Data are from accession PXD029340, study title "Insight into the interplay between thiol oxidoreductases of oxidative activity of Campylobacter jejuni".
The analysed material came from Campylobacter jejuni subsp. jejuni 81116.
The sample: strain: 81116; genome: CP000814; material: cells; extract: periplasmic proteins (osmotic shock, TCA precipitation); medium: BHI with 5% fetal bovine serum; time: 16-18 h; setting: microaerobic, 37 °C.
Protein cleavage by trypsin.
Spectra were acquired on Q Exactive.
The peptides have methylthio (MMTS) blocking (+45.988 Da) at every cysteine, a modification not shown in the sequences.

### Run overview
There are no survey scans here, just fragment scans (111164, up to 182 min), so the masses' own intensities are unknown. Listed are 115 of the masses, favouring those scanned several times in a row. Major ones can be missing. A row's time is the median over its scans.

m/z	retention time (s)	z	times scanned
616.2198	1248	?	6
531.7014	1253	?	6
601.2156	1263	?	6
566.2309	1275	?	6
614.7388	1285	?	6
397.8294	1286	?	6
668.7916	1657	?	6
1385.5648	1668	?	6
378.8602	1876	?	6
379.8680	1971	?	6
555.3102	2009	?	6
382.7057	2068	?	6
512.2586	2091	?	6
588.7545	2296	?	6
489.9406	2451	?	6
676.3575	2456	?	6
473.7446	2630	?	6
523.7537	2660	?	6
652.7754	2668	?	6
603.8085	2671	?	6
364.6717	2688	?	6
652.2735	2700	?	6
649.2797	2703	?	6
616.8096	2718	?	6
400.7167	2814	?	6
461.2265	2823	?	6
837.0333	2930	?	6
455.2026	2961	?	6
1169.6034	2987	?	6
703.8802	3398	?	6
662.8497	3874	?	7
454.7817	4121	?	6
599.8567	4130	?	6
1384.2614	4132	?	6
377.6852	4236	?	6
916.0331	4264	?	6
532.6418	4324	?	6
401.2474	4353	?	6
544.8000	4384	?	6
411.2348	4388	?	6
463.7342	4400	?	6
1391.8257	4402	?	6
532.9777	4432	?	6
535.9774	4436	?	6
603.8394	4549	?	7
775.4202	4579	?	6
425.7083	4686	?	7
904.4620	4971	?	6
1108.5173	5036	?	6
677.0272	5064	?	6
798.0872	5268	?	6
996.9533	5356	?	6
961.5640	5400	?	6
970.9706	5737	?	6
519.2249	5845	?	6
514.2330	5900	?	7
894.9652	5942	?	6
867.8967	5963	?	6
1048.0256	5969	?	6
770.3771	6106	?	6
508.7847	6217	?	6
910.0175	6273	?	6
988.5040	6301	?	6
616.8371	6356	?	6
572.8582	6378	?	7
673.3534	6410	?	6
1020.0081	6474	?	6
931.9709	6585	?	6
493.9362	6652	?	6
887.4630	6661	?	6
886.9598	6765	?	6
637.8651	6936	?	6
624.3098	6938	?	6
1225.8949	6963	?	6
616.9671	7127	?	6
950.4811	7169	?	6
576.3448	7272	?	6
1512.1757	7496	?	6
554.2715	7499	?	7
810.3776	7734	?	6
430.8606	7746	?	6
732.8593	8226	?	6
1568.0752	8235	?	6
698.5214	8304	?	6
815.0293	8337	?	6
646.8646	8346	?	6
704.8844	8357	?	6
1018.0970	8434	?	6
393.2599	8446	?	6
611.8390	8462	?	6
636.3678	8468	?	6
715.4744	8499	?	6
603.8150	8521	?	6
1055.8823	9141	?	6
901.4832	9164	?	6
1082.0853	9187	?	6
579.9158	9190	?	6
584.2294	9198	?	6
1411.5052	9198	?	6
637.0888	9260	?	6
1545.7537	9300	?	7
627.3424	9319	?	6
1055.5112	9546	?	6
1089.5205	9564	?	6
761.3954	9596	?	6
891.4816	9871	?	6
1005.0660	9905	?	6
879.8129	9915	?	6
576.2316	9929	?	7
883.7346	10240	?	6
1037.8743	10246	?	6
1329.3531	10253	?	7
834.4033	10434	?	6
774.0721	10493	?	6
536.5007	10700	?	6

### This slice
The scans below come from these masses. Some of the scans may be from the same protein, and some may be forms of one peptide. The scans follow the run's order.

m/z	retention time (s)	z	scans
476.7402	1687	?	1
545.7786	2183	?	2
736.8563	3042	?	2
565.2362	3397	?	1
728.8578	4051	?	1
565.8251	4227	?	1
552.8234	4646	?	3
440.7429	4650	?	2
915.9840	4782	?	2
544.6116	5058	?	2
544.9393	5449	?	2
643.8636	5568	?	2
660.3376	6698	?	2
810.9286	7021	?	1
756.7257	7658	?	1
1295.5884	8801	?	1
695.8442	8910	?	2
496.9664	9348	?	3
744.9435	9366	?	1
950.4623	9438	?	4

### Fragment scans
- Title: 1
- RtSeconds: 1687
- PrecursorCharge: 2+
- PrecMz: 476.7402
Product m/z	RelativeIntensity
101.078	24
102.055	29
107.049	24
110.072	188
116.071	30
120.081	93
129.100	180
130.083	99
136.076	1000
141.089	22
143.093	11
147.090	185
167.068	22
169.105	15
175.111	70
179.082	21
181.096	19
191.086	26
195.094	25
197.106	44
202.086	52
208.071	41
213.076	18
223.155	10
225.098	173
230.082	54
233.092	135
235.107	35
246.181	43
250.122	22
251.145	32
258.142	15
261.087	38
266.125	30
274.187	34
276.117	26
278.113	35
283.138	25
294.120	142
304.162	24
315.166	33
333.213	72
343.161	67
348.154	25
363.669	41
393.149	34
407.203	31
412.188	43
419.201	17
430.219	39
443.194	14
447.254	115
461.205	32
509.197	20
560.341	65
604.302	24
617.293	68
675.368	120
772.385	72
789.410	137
Putative peptide: YNDINSVK
Estimated confidence: near certain, 99%
Interpreted peaks: {"Imm-Y": 136.076, "y(2)": 246.181, "a(2)": 250.122, "b(2)-NH3": 261.087, "b(2)": 278.113, "internal-INS": 315.166, "y(3)": 333.213, "internal-NDI": 343.161, "y(4)": 447.254, "y(5)": 560.341, "y(6)": 675.368, "y(7)-NH3": 772.385, "y(7)": 789.410}

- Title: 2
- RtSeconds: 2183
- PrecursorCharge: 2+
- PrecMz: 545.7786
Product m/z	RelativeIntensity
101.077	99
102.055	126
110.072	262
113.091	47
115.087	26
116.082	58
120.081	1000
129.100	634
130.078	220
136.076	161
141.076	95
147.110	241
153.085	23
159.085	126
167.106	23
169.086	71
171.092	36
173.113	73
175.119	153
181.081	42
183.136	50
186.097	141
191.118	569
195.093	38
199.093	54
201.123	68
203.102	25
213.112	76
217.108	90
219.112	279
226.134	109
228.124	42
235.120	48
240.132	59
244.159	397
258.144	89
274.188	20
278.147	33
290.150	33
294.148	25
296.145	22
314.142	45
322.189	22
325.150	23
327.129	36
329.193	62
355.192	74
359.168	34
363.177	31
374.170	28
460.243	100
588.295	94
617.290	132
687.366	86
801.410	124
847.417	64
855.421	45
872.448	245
Putative peptide: AFANVQSEPK
Estimated confidence: near certain, 99%
Interpreted peaks: {"Imm-E": 102.055, "Imm-F": 120.081, "a(2)": 191.118, "b(2)": 219.112, "b(3)": 290.150, "y(4)": 460.243, "y(5)": 588.295, "y(6)": 687.366, "y(7)": 801.410, "y(8)-NH3": 855.421, "y(8)": 872.448}

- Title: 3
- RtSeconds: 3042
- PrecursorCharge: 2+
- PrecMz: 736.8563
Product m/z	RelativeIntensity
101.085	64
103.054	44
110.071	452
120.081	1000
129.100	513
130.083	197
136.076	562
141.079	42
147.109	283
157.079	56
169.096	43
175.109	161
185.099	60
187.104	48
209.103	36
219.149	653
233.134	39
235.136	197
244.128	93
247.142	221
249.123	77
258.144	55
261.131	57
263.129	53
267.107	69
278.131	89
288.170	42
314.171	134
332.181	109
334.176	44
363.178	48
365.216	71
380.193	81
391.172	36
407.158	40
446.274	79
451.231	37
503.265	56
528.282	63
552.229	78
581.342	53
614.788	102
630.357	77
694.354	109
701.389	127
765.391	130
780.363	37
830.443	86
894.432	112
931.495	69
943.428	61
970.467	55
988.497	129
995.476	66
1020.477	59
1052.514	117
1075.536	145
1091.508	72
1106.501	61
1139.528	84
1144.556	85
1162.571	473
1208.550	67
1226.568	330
Putative peptide: FVSSGTEATM[+15.9949]SAIR
Estimated confidence: near certain, 99%
Interpreted peaks: {"Imm-F": 120.081, "a(2)": 219.149, "b(2)": 247.142, "b(3)": 334.176, "internal-ATM[+15.9949]S": 407.158, "y(4)": 446.274, "y(6)-CH4SO": 630.357, "y(6)": 694.354, "y(7)-CH4SO": 701.389, "y(7)": 765.391, "y(8)": 894.432, "y(9)": 995.476, "y(10)": 1052.514, "y(11)-CH4SO": 1075.536, "y(11)": 1139.528, "y(12)-CH4SO": 1162.571, "y(12)-H2O": 1208.550, "y(12)": 1226.568}

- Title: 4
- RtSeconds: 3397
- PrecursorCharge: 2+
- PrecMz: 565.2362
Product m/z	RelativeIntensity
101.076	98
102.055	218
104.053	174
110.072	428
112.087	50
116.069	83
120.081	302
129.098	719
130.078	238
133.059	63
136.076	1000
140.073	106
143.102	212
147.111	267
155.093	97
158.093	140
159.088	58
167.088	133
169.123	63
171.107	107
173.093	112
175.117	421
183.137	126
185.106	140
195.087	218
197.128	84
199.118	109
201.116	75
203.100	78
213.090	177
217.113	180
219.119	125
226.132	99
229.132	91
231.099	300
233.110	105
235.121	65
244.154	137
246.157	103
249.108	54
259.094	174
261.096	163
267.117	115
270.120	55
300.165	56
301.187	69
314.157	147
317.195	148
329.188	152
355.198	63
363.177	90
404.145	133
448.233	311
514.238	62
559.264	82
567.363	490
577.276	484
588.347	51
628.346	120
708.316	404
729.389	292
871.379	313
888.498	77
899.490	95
Putative peptide: EEYMEMAAR
Estimated confidence: near certain, 99%
Interpreted peaks: {"a(1)": 102.055, "Imm-M": 104.053, "Imm-R-NH3": 112.087, "Imm-Y": 136.076, "y(1)-NH3": 158.093, "y(1)": 175.117, "y(2)-NH3": 229.132, "a(2)": 231.099, "y(2)": 246.157, "b(2)": 259.094, "y(3)-NH3": 300.165, "y(3)": 317.195, "b(3)-H2O": 404.145, "y(4)": 448.233, "y(5)-H2O": 559.264, "y(5)": 577.276, "y(6)": 708.316, "y(7)": 871.379}

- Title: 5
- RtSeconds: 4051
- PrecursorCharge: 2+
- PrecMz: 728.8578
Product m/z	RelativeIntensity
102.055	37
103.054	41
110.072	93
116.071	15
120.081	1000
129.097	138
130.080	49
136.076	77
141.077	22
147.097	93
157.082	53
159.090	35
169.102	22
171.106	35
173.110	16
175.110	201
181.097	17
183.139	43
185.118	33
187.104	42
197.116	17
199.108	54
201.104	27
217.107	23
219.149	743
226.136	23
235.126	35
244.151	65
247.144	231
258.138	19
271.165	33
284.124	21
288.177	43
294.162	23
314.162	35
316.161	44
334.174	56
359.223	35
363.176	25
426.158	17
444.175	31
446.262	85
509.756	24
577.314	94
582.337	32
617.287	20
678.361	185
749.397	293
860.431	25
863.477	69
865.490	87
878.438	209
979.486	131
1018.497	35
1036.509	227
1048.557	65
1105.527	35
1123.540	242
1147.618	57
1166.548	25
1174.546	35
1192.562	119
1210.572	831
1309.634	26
Compared with scan 3, this peptide measures about 16.00 Da lighter. Recurring here: that scan's b(2) and b(3). Shifted by that mass: that scan's y(6) to 678.361, y(7) to 749.397, y(8) to 878.438, y(9) to 979.486, y(10) to 1036.509.
Putative peptide: FVSSGTEATMSAIR
Estimated confidence: near certain, 99%
Interpreted peaks: {"Imm-E": 102.055, "Imm-F": 120.081, "a(2)": 219.149, "b(2)": 247.144, "b(3)": 334.174, "y(10)-H2O++": 509.756, "y(5)": 577.314, "y(6)": 678.361, "y(7)": 749.397, "y(8)-H2O": 860.431, "y(8)": 878.438, "y(9)": 979.486, "y(10)-H2O": 1018.497, "y(10)": 1036.509, "y(11)-H2O": 1105.527, "y(11)": 1123.540, "y(12)-H2O": 1192.562, "y(12)": 1210.572, "y(13)": 1309.634}

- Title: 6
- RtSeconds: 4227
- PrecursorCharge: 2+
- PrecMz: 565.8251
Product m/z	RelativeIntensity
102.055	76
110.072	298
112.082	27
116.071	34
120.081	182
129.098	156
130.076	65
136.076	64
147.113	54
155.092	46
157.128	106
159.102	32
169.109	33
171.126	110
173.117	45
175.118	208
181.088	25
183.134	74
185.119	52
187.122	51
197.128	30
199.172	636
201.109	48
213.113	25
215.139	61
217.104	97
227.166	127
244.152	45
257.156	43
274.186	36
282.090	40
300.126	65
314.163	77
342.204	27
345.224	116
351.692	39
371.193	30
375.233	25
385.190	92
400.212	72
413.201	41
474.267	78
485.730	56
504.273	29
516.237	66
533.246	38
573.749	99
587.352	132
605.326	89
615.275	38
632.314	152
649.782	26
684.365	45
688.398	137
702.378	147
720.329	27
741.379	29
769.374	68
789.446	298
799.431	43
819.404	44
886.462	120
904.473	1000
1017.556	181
Putative peptide: IIDTTLEAVR
Estimated confidence: near certain, 99%
Interpreted peaks: {"Imm-E": 102.055, "y(1)": 175.118, "y(2)": 274.186, "b(3)": 342.204, "y(3)": 345.224, "y(4)": 474.267, "y(5)": 587.352, "y(6)": 688.398, "y(7)": 789.446, "y(8)-H2O": 886.462, "y(8)": 904.473, "y(9)": 1017.556}

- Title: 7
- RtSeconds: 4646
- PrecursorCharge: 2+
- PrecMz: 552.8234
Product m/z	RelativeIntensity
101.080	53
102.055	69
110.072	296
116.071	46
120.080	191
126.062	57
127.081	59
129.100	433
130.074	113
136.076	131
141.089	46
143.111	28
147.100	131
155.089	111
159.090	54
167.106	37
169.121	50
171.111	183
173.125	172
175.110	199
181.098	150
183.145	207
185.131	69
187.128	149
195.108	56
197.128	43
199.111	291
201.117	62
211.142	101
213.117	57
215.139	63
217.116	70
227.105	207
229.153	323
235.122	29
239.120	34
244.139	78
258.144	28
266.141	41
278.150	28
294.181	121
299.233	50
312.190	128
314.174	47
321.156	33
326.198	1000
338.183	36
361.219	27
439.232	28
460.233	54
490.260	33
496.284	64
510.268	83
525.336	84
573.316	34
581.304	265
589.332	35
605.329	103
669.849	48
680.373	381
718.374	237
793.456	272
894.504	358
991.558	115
Putative peptide: IPTIVATAYR
Estimated confidence: near certain, 99%
Interpreted peaks: {"Imm-Y": 136.076, "b(2)": 211.142, "b(3)-H2O": 294.181, "b(3)": 312.190, "y(2)-NH3": 321.156, "y(2)": 338.183, "y(9)++": 496.284, "y(4)": 510.268, "y(5)": 581.304, "y(6)": 680.373, "y(7)": 793.456, "y(8)": 894.504, "y(9)": 991.558}

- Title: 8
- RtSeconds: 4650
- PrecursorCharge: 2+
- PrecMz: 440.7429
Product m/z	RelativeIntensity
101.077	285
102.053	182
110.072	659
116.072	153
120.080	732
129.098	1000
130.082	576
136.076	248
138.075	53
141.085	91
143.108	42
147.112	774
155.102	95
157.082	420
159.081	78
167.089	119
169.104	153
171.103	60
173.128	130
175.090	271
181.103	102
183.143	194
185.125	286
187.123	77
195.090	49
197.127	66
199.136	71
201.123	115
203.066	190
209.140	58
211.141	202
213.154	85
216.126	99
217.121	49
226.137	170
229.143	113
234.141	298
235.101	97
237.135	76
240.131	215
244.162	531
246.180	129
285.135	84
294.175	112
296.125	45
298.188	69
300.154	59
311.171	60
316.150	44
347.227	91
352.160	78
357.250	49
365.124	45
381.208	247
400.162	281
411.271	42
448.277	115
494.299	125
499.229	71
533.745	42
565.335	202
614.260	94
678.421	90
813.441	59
Putative peptide: SDLALFSK
Estimated confidence: near certain, 99%
Interpreted peaks: {"Imm-F": 120.080, "y(1)": 147.112, "b(2)": 203.066, "y(2)-NH3": 217.121, "y(2)": 234.141, "internal-DLA": 300.154, "b(3)": 316.150, "y(3)": 381.208, "y(4)": 494.299, "y(5)": 565.335, "y(6)": 678.421}

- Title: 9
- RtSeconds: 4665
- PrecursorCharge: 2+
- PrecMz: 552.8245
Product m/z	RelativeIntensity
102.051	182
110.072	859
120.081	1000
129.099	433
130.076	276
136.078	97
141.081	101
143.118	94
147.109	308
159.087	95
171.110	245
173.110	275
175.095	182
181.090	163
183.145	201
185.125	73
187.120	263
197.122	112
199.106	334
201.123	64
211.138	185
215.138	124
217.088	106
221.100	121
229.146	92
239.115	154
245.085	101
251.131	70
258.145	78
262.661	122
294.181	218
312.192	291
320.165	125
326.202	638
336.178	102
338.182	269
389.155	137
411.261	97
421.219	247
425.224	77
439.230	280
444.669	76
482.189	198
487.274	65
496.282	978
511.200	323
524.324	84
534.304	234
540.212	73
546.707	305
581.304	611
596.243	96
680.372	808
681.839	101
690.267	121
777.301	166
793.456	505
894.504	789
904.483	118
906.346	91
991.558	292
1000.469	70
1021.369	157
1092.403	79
The same precursor as scan 7 and at about the same time. The peaks in common include scan 7's b(3), y(2), y(5), y(6), y(7), y(8), y(9) and y(9)++.
Putative peptide: IPTIVATAYR
Estimated confidence: near certain, 98%
Interpreted peaks: {"Imm-Y": 136.078, "b(3)-H2O": 294.181, "b(3)": 312.192, "y(2)": 338.182, "internal-PTIV": 411.261, "y(9)-H2O++": 487.274, "y(9)++": 496.282, "y(5)": 581.304, "y(6)": 680.372, "y(7)": 793.456, "y(8)": 894.504, "y(9)": 991.558}

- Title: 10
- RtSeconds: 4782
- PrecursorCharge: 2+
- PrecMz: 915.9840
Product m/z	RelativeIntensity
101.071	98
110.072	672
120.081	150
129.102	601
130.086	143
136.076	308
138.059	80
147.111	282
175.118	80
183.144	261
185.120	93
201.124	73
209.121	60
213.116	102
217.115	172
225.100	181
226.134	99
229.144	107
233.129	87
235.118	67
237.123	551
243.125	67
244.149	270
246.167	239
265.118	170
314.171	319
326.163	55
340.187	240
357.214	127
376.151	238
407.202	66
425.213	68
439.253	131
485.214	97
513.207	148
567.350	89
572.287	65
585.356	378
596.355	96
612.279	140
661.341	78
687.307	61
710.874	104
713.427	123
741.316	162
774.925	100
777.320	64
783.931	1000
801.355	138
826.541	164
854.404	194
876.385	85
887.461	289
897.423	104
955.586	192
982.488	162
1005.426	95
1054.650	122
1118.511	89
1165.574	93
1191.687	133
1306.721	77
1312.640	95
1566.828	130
Putative peptide: TYPYDHVELKPIEVK
Estimated confidence: near certain, 99%
Interpreted peaks: {"Imm-H": 110.072, "y(1)-H2O": 129.102, "y(1)-NH3": 130.086, "Imm-Y": 136.076, "y(1)": 147.111, "a(2)": 237.123, "b(2)": 265.118, "internal-PIE": 340.187, "y(3)-H2O": 357.214, "internal-PYD": 376.151, "internal-PIEV": 439.253, "internal-PYDH": 513.207, "y(5)-H2O": 567.350, "y(5)": 585.356, "y(10)++": 596.355, "internal-PYDHV": 612.279, "internal-PYDHVE": 741.316, "y(13)-H2O++": 774.925, "b(6)": 777.320, "y(13)++": 783.931, "y(7)": 826.541, "b(7)": 876.385, "y(8)": 955.586, "b(8)": 1005.426, "y(9)": 1054.650, "b(9)": 1118.511, "y(10)": 1191.687, "y(11)": 1306.721, "y(13)": 1566.828}

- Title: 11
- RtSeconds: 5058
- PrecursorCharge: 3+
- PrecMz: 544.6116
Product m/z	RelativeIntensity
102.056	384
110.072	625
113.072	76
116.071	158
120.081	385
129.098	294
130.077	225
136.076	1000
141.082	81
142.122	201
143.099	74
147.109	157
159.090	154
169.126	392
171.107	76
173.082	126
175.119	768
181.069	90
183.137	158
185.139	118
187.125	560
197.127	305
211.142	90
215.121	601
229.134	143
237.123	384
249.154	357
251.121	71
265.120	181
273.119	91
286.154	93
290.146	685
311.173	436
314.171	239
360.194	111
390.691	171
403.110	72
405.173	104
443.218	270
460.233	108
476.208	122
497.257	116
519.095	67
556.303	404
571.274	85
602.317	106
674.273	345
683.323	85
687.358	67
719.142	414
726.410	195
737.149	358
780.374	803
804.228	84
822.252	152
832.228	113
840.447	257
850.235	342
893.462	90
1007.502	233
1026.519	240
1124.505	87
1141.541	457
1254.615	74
Putative peptide: ITYIDGENGILMHR
Estimated confidence: near certain, 99%
Interpreted peaks: {"Imm-E": 102.056, "Imm-H": 110.072, "Imm-Y": 136.076, "y(1)": 175.119, "b(2)-H2O": 197.127, "b(3)-H2O": 360.194, "y(3)": 443.218, "y(4)": 556.303, "y(10)++": 571.274, "y(6)": 726.410, "y(7)": 840.447, "y(9)": 1026.519, "y(10)-NH3": 1124.505, "y(10)": 1141.541, "y(11)": 1254.615}

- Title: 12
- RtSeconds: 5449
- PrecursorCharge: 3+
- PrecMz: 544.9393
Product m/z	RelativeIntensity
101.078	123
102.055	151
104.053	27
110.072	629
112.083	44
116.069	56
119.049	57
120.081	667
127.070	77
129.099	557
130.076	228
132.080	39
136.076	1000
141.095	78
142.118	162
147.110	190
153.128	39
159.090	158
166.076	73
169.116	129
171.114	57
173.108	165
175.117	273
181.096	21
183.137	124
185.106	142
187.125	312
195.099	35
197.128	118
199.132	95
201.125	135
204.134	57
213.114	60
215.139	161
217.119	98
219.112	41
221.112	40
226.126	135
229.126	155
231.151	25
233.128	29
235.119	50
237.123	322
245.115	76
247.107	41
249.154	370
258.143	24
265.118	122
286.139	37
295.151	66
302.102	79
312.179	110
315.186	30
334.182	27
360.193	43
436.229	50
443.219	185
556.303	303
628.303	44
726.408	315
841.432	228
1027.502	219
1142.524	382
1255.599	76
Putative peptide: ITYIDGEEGVLMHR
Estimated confidence: near certain, 99%
Interpreted peaks: {"Imm-E": 102.055, "Imm-M": 104.053, "Imm-H": 110.072, "Imm-Y": 136.076, "y(1)": 175.117, "b(2)-H2O": 197.128, "b(2)": 215.139, "internal-IDG": 286.139, "y(2)-NH3": 295.151, "y(2)": 312.179, "b(3)-H2O": 360.193, "y(3)": 443.219, "y(4)": 556.303, "y(11)++": 628.303, "y(7)": 841.432, "y(9)": 1027.502, "y(10)": 1142.524, "y(11)": 1255.599}

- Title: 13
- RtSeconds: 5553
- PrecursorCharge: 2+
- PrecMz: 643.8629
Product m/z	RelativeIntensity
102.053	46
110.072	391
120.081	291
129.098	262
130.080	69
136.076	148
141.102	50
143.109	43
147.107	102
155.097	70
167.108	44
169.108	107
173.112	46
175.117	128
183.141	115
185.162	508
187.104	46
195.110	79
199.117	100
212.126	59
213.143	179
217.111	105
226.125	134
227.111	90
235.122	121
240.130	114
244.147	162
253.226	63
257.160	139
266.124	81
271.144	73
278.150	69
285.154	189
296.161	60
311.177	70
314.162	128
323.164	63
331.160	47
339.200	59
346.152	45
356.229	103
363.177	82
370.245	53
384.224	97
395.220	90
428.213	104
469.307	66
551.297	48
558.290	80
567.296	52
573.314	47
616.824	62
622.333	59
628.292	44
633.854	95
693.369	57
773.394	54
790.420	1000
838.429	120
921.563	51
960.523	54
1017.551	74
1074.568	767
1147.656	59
Putative peptide: VIGGGLPAAAFASR
Estimated confidence: near certain, 99%
Interpreted peaks: {"Imm-F": 120.081, "y(1)": 175.117, "a(2)": 185.162, "internal-IGGG": 285.154, "internal-GLPA": 339.200, "a(5)": 356.229, "b(5)": 384.224, "y(5)": 551.297, "y(6)": 622.333, "y(7)": 693.369, "y(8)-NH3": 773.394, "y(8)": 790.420, "y(10)": 960.523, "y(11)": 1017.551, "y(12)": 1074.568}

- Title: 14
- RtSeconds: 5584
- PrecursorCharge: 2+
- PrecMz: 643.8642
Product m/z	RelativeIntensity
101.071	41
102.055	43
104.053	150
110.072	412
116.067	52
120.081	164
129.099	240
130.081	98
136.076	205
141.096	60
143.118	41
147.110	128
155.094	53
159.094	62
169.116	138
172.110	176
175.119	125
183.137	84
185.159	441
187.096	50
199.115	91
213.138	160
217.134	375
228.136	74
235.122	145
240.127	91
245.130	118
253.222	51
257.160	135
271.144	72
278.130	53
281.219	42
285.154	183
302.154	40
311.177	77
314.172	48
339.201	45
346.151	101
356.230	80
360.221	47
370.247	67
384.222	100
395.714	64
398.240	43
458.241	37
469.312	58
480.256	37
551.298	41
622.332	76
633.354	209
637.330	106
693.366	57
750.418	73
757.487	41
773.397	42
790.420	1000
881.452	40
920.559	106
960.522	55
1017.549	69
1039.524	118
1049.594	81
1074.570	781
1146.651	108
Same precursor as scan 13. Shared peaks include scan 13's y(1), y(5), y(6), y(7), y(8), y(10), y(11) and y(12).
Putative peptide: VIGGGLPAAAFASR
Estimated confidence: near certain, 99%
Interpreted peaks: {"Imm-F": 120.081, "y(1)": 175.119, "internal-IGG": 228.136, "internal-IGGG": 285.154, "internal-GLPA": 339.201, "a(5)": 356.230, "b(5)": 384.222, "y(8)++": 395.714, "internal-PAAAF": 458.241, "y(4)": 480.256, "y(5)": 551.298, "y(6)": 622.332, "y(7)": 693.366, "y(8)-NH3": 773.397, "y(8)": 790.420, "y(10)": 960.522, "y(11)": 1017.549, "y(12)": 1074.570}
Probable second peptide in the scan: MLGTMLGGYNVK (2+, m/z 642.33): b(2) 245.130, b(3) 302.154, y(6) 637.330, y(7) 750.418, y(8) 881.452, y(10) 1039.524

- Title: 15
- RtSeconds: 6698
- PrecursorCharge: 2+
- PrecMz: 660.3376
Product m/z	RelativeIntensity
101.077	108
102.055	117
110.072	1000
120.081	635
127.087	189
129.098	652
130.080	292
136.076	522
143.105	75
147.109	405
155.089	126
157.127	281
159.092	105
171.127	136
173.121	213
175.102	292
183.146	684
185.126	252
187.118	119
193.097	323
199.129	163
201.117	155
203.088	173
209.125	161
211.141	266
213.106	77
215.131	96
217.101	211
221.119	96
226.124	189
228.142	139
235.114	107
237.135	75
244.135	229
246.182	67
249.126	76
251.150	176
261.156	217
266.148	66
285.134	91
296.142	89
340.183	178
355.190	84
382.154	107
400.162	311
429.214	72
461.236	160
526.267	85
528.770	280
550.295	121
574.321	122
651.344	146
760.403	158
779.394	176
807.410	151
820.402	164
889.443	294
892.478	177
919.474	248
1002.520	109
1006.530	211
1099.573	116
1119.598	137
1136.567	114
Putative peptide: GYPIEWLAENK
Estimated confidence: near certain, 99%
Interpreted peaks: {"Imm-E": 102.055, "Imm-Y": 136.076, "Imm-W": 159.092, "a(2)": 193.097, "y(2)": 261.156, "y(4)": 461.236, "y(9)++": 550.295, "y(5)": 574.321, "y(6)": 760.403, "y(7)": 889.443, "y(8)": 1002.520, "y(9)": 1099.573}

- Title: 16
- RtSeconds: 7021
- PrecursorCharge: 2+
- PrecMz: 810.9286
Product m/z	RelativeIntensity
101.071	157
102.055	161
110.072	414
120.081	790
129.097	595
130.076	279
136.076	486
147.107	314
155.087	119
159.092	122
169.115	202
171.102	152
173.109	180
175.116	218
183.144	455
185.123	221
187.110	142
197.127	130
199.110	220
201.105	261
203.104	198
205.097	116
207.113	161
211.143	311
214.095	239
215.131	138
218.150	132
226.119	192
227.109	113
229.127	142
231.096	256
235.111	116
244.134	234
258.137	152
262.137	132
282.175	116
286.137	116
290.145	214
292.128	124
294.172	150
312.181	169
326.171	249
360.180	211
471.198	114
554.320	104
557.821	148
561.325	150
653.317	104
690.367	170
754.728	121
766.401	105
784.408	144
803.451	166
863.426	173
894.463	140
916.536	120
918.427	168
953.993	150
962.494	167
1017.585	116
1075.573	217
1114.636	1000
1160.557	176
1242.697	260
Putative peptide: GSSFGAPTLLETELAK
Estimated confidence: near certain, 99%
Interpreted peaks: {"Imm-E": 102.055, "Imm-F": 120.081, "y(2)": 218.150, "internal-GAP": 226.119, "internal-SFG": 292.128, "internal-PTLLE": 554.320, "y(10)++": 557.821, "y(5)": 561.325, "y(6)": 690.367, "y(7)": 803.451, "y(8)": 916.536, "y(9)": 1017.585, "y(10)": 1114.636, "y(12)": 1242.697}

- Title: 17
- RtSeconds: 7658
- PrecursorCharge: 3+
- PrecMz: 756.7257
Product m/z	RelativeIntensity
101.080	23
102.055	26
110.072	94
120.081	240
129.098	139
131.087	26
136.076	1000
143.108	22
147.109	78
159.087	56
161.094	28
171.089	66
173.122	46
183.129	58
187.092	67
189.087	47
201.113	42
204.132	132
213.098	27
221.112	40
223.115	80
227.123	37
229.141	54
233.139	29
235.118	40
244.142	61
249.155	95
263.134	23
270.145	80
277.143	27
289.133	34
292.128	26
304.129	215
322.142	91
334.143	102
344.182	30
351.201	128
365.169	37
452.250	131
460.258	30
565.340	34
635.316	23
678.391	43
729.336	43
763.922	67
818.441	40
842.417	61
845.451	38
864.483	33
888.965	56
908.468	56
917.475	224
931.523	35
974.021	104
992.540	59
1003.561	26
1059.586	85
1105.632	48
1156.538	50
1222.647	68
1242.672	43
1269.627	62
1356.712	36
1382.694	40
Putative peptide: ASYLGSYGINHIQADIITFGK
Estimated confidence: near certain, 99%
Interpreted peaks: {"Imm-H": 110.072, "Imm-F": 120.081, "Imm-Y": 136.076, "y(2)": 204.132, "b(3)-H2O": 304.129, "b(3)": 322.142, "y(3)": 351.201, "y(4)": 452.250, "y(5)": 565.340, "y(14)++": 763.922, "y(15)++": 845.451, "y(8)": 864.483, "y(16)++": 888.965, "y(17)-H2O++": 908.468, "y(17)++": 917.475, "y(18)++": 974.021, "y(9)": 992.540, "y(10)": 1105.632, "y(11)": 1242.672, "y(12)": 1356.712}

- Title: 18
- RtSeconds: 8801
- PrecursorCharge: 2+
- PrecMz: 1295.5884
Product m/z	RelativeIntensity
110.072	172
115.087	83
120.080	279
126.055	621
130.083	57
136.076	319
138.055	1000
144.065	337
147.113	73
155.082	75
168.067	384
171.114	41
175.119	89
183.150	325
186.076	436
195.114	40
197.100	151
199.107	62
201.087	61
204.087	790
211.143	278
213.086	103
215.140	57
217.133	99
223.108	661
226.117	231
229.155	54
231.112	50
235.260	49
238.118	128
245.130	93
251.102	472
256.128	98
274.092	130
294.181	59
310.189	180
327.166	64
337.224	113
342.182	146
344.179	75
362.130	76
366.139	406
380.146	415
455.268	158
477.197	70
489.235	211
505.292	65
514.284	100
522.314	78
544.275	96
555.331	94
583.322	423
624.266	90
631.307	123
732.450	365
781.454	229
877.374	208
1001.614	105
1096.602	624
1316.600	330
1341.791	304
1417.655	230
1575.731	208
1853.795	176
Putative peptide: SYEFPIYDGTTGPSVVDMSSFYK
Estimated confidence: near certain, 98%
Interpreted peaks: {"Imm-F": 120.080, "Imm-Y": 136.076, "y(1)": 147.113, "a(2)": 223.108, "internal-TGP-H2O": 238.118, "b(2)": 251.102, "internal-TGP": 256.128, "b(3)-H2O": 362.130, "b(3)": 380.146, "internal-PIYD": 489.235, "y(4)": 544.275, "b(5)": 624.266, "y(5)": 631.307, "y(7)": 877.374, "y(13)": 1417.655, "y(15)": 1575.731}

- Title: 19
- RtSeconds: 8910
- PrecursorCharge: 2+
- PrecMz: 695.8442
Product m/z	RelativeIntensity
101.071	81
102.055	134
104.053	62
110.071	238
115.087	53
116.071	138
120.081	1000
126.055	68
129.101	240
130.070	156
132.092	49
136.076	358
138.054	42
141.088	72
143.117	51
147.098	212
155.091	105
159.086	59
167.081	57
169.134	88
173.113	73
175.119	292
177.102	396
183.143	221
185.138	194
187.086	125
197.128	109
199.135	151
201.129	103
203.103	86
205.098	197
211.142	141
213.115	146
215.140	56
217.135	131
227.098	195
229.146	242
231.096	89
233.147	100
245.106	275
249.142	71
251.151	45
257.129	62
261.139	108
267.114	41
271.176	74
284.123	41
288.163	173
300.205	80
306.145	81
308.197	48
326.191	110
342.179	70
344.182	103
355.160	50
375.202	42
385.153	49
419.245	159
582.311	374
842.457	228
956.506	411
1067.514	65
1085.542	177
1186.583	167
Putative peptide: GFTENFLYMLR
Estimated confidence: near certain, 99%
Interpreted peaks: {"Imm-E": 102.055, "Imm-M": 104.053, "Imm-F": 120.081, "Imm-Y": 136.076, "y(1)": 175.119, "a(2)": 177.102, "b(2)-H2O": 187.086, "internal-TE-CO": 203.103, "b(2)": 205.098, "internal-TE": 231.096, "y(2)-NH3": 271.176, "b(3)": 306.145, "internal-NFL": 375.202, "y(3)": 419.245, "y(4)": 582.311, "y(6)": 842.457, "y(7)": 956.506, "y(8)": 1085.542, "y(9)": 1186.583}

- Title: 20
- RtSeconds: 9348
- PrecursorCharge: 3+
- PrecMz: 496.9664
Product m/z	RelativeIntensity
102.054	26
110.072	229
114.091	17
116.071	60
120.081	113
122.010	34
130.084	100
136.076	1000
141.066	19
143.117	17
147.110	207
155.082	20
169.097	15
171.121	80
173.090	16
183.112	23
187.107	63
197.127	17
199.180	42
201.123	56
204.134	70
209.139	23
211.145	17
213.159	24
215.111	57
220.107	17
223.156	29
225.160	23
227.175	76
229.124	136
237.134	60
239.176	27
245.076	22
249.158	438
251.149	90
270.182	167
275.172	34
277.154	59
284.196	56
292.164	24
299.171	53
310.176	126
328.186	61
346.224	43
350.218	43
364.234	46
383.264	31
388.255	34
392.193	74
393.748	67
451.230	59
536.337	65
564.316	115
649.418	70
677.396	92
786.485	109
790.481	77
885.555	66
Putative peptide: LYLDVVHLLLYK
Estimated confidence: near certain, 99%
Interpreted peaks: {"Imm-H": 110.072, "y(1)-NH3": 130.084, "Imm-Y": 136.076, "internal-LL-CO": 199.180, "internal-VH-CO": 209.139, "internal-HL-CO": 223.156, "internal-LL": 227.175, "internal-VH": 237.134, "a(2)": 249.158, "internal-HL": 251.149, "b(2)": 277.154, "y(2)-H2O": 292.164, "y(2)": 310.176, "internal-LDV": 328.186, "internal-VHL": 350.218, "internal-HLL": 364.234, "y(6)++": 393.748, "internal-DVVH": 451.230, "y(4)": 536.337, "y(5)": 649.418, "y(6)": 786.485, "y(7)": 885.555}

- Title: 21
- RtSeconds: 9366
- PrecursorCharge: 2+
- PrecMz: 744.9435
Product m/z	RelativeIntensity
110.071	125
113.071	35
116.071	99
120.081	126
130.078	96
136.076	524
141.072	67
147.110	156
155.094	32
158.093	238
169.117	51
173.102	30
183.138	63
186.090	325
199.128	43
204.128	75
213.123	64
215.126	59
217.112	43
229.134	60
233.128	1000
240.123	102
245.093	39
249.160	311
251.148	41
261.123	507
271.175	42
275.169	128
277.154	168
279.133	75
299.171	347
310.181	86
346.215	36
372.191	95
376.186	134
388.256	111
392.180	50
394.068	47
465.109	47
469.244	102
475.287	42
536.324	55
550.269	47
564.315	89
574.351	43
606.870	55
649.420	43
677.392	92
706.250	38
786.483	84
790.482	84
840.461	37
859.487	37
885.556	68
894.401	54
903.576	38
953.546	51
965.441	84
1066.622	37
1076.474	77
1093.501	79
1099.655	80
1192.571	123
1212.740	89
The same neutral mass as scan 20, at another charge and at about the same time. The peaks in common include that scan's b(2), y(2), y(5), y(6) and y(7).
Putative peptide: LYLDVVHLLLYK
Estimated confidence: near certain, 99%
Interpreted peaks: {"Imm-H": 110.071, "Imm-Y": 136.076, "y(1)": 147.110, "a(2)": 249.160, "b(2)": 277.154, "y(2)": 310.181, "internal-YLD": 392.180, "y(10)++": 606.870, "y(5)": 649.420, "y(6)": 786.483, "b(7)": 840.461, "y(7)": 885.556, "b(8)": 953.546, "b(9)": 1066.622, "y(9)": 1099.655, "y(10)": 1212.740}

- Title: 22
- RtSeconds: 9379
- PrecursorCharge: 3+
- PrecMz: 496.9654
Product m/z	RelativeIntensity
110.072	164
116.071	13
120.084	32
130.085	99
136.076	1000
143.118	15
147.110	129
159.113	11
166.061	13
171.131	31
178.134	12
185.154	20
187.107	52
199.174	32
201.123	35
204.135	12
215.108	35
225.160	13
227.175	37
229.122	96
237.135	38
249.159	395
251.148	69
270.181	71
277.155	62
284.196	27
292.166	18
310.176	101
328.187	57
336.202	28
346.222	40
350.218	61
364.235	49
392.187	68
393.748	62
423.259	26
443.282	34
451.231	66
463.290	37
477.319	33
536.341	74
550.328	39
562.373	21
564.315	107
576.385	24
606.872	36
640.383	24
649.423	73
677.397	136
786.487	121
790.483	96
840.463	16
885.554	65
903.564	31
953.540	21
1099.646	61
The same neutral mass as scan 21, in a different charge state and at about the same time. The peaks in common include scan 21's b(8), y(1), y(2), y(5), y(6), y(7), y(9) and y(10)++.
Putative peptide: LYLDVVHLLLYK
Estimated confidence: near certain, 99%
Interpreted peaks: {"Imm-H": 110.072, "y(1)-NH3": 130.085, "Imm-Y": 136.076, "y(1)": 147.110, "internal-LL": 227.175, "internal-VH": 237.135, "a(2)": 249.159, "internal-HL": 251.148, "b(2)": 277.155, "y(2)-H2O": 292.166, "y(2)": 310.176, "internal-LDV": 328.187, "internal-VVH": 336.202, "internal-VHL": 350.218, "internal-HLL": 364.235, "y(6)++": 393.748, "y(3)": 423.259, "y(7)++": 443.282, "internal-DVVH": 451.231, "internal-HLLL": 477.319, "y(4)": 536.341, "y(9)++": 550.328, "y(10)++": 606.872, "y(5)": 649.423, "y(6)": 786.487, "b(7)": 840.463, "y(7)": 885.554, "b(8)": 953.540, "y(9)": 1099.646}

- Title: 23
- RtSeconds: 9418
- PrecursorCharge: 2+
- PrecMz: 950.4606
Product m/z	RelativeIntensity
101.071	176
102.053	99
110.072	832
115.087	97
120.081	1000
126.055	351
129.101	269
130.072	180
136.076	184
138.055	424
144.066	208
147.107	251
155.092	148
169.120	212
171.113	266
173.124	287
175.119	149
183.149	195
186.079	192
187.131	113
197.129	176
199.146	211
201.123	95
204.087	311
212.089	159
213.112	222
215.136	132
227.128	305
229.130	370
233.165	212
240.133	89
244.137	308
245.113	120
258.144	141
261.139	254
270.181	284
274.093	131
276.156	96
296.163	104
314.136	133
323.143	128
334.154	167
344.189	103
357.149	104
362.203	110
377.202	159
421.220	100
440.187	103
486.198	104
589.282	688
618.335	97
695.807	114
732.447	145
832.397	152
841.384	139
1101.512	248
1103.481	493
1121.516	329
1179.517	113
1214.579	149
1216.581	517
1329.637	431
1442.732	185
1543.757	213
Putative peptide: NNQTLLIFDEVMSGYR
Estimated confidence: likely, 70%
Interpreted peaks: {"Imm-Q": 101.071, "Imm-E": 102.053, "Imm-F": 120.081, "Imm-Y": 136.076, "y(1)": 175.119, "b(3)": 357.149, "b(4)-H2O": 440.187, "y(7)": 841.384, "y(9)": 1103.481, "y(10)": 1216.581, "y(11)": 1329.637, "y(12)": 1442.732, "y(13)": 1543.757}

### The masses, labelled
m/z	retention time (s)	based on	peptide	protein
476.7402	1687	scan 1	YNDINSVK	hemL
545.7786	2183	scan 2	AFANVQSEPK	hemL
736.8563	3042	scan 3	FVSSGTEATM[+15.9949]SAIR	hemL
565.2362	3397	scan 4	EEYMEMAAR	Citrate synthase (A0A5T0PYH9)
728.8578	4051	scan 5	FVSSGTEATMSAIR	hemL
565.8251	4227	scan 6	IIDTTLEAVR	hemL
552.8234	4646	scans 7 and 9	IPTIVATAYR	Citrate synthase (A0A5T0PYH9)
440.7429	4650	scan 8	SDLALFSK	hemL
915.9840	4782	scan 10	TYPYDHVELKPIEVK	Citrate synthase (A0A5T0PYH9)
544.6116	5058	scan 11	ITYIDGENGILMHR	Citrate synthase (A0A5T0PYH9)
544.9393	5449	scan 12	ITYIDGEEGVLMHR	a variant or close relative of Citrate synthase (A0A5T0PYH9)
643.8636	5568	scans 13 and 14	VIGGGLPAAAFASR	hemL
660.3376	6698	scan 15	GYPIEWLAENK	Citrate synthase (A0A5T0PYH9)
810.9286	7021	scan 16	GSSFGAPTLLETELAK	hemL
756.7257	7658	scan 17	ASYLGSYGINHIQADIITFGK	hemL
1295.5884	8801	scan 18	SYEFPIYDGTTGPSVVDMSSFYK	Citrate synthase (A0A5T0PYH9)
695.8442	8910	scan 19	GFTENFLYMLR	Citrate synthase (A0A5T0PYH9)
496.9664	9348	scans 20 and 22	LYLDVVHLLLYK	Citrate synthase (A0A5T0PYH9)
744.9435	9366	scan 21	LYLDVVHLLLYK	Citrate synthase (A0A5T0PYH9)
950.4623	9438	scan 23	NNQTLLIFDEVMSGYR (uncertain)	hemL, if the peptide is right

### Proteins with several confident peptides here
- Scans 1, 2, 3, 5, 6, 8, 13, 14, 16 and 17: 8 peptides of Glutamate-1-semialdehyde 2,1-aminomutase (hemL, A8FLR2). These scans cover residues 24-33, 81-96, 110-123, 180-187, 243-277, 372-379 and 409-418 of its 424 residues. Scan 23 may belong here too.
- Scans 4, 7, 9, 10, 11, 12, 15, 18, 19, 20, 21 and 22: 9 peptides of Citrate synthase (BG735_02655, A0A5T0PYH9) or of its close relatives.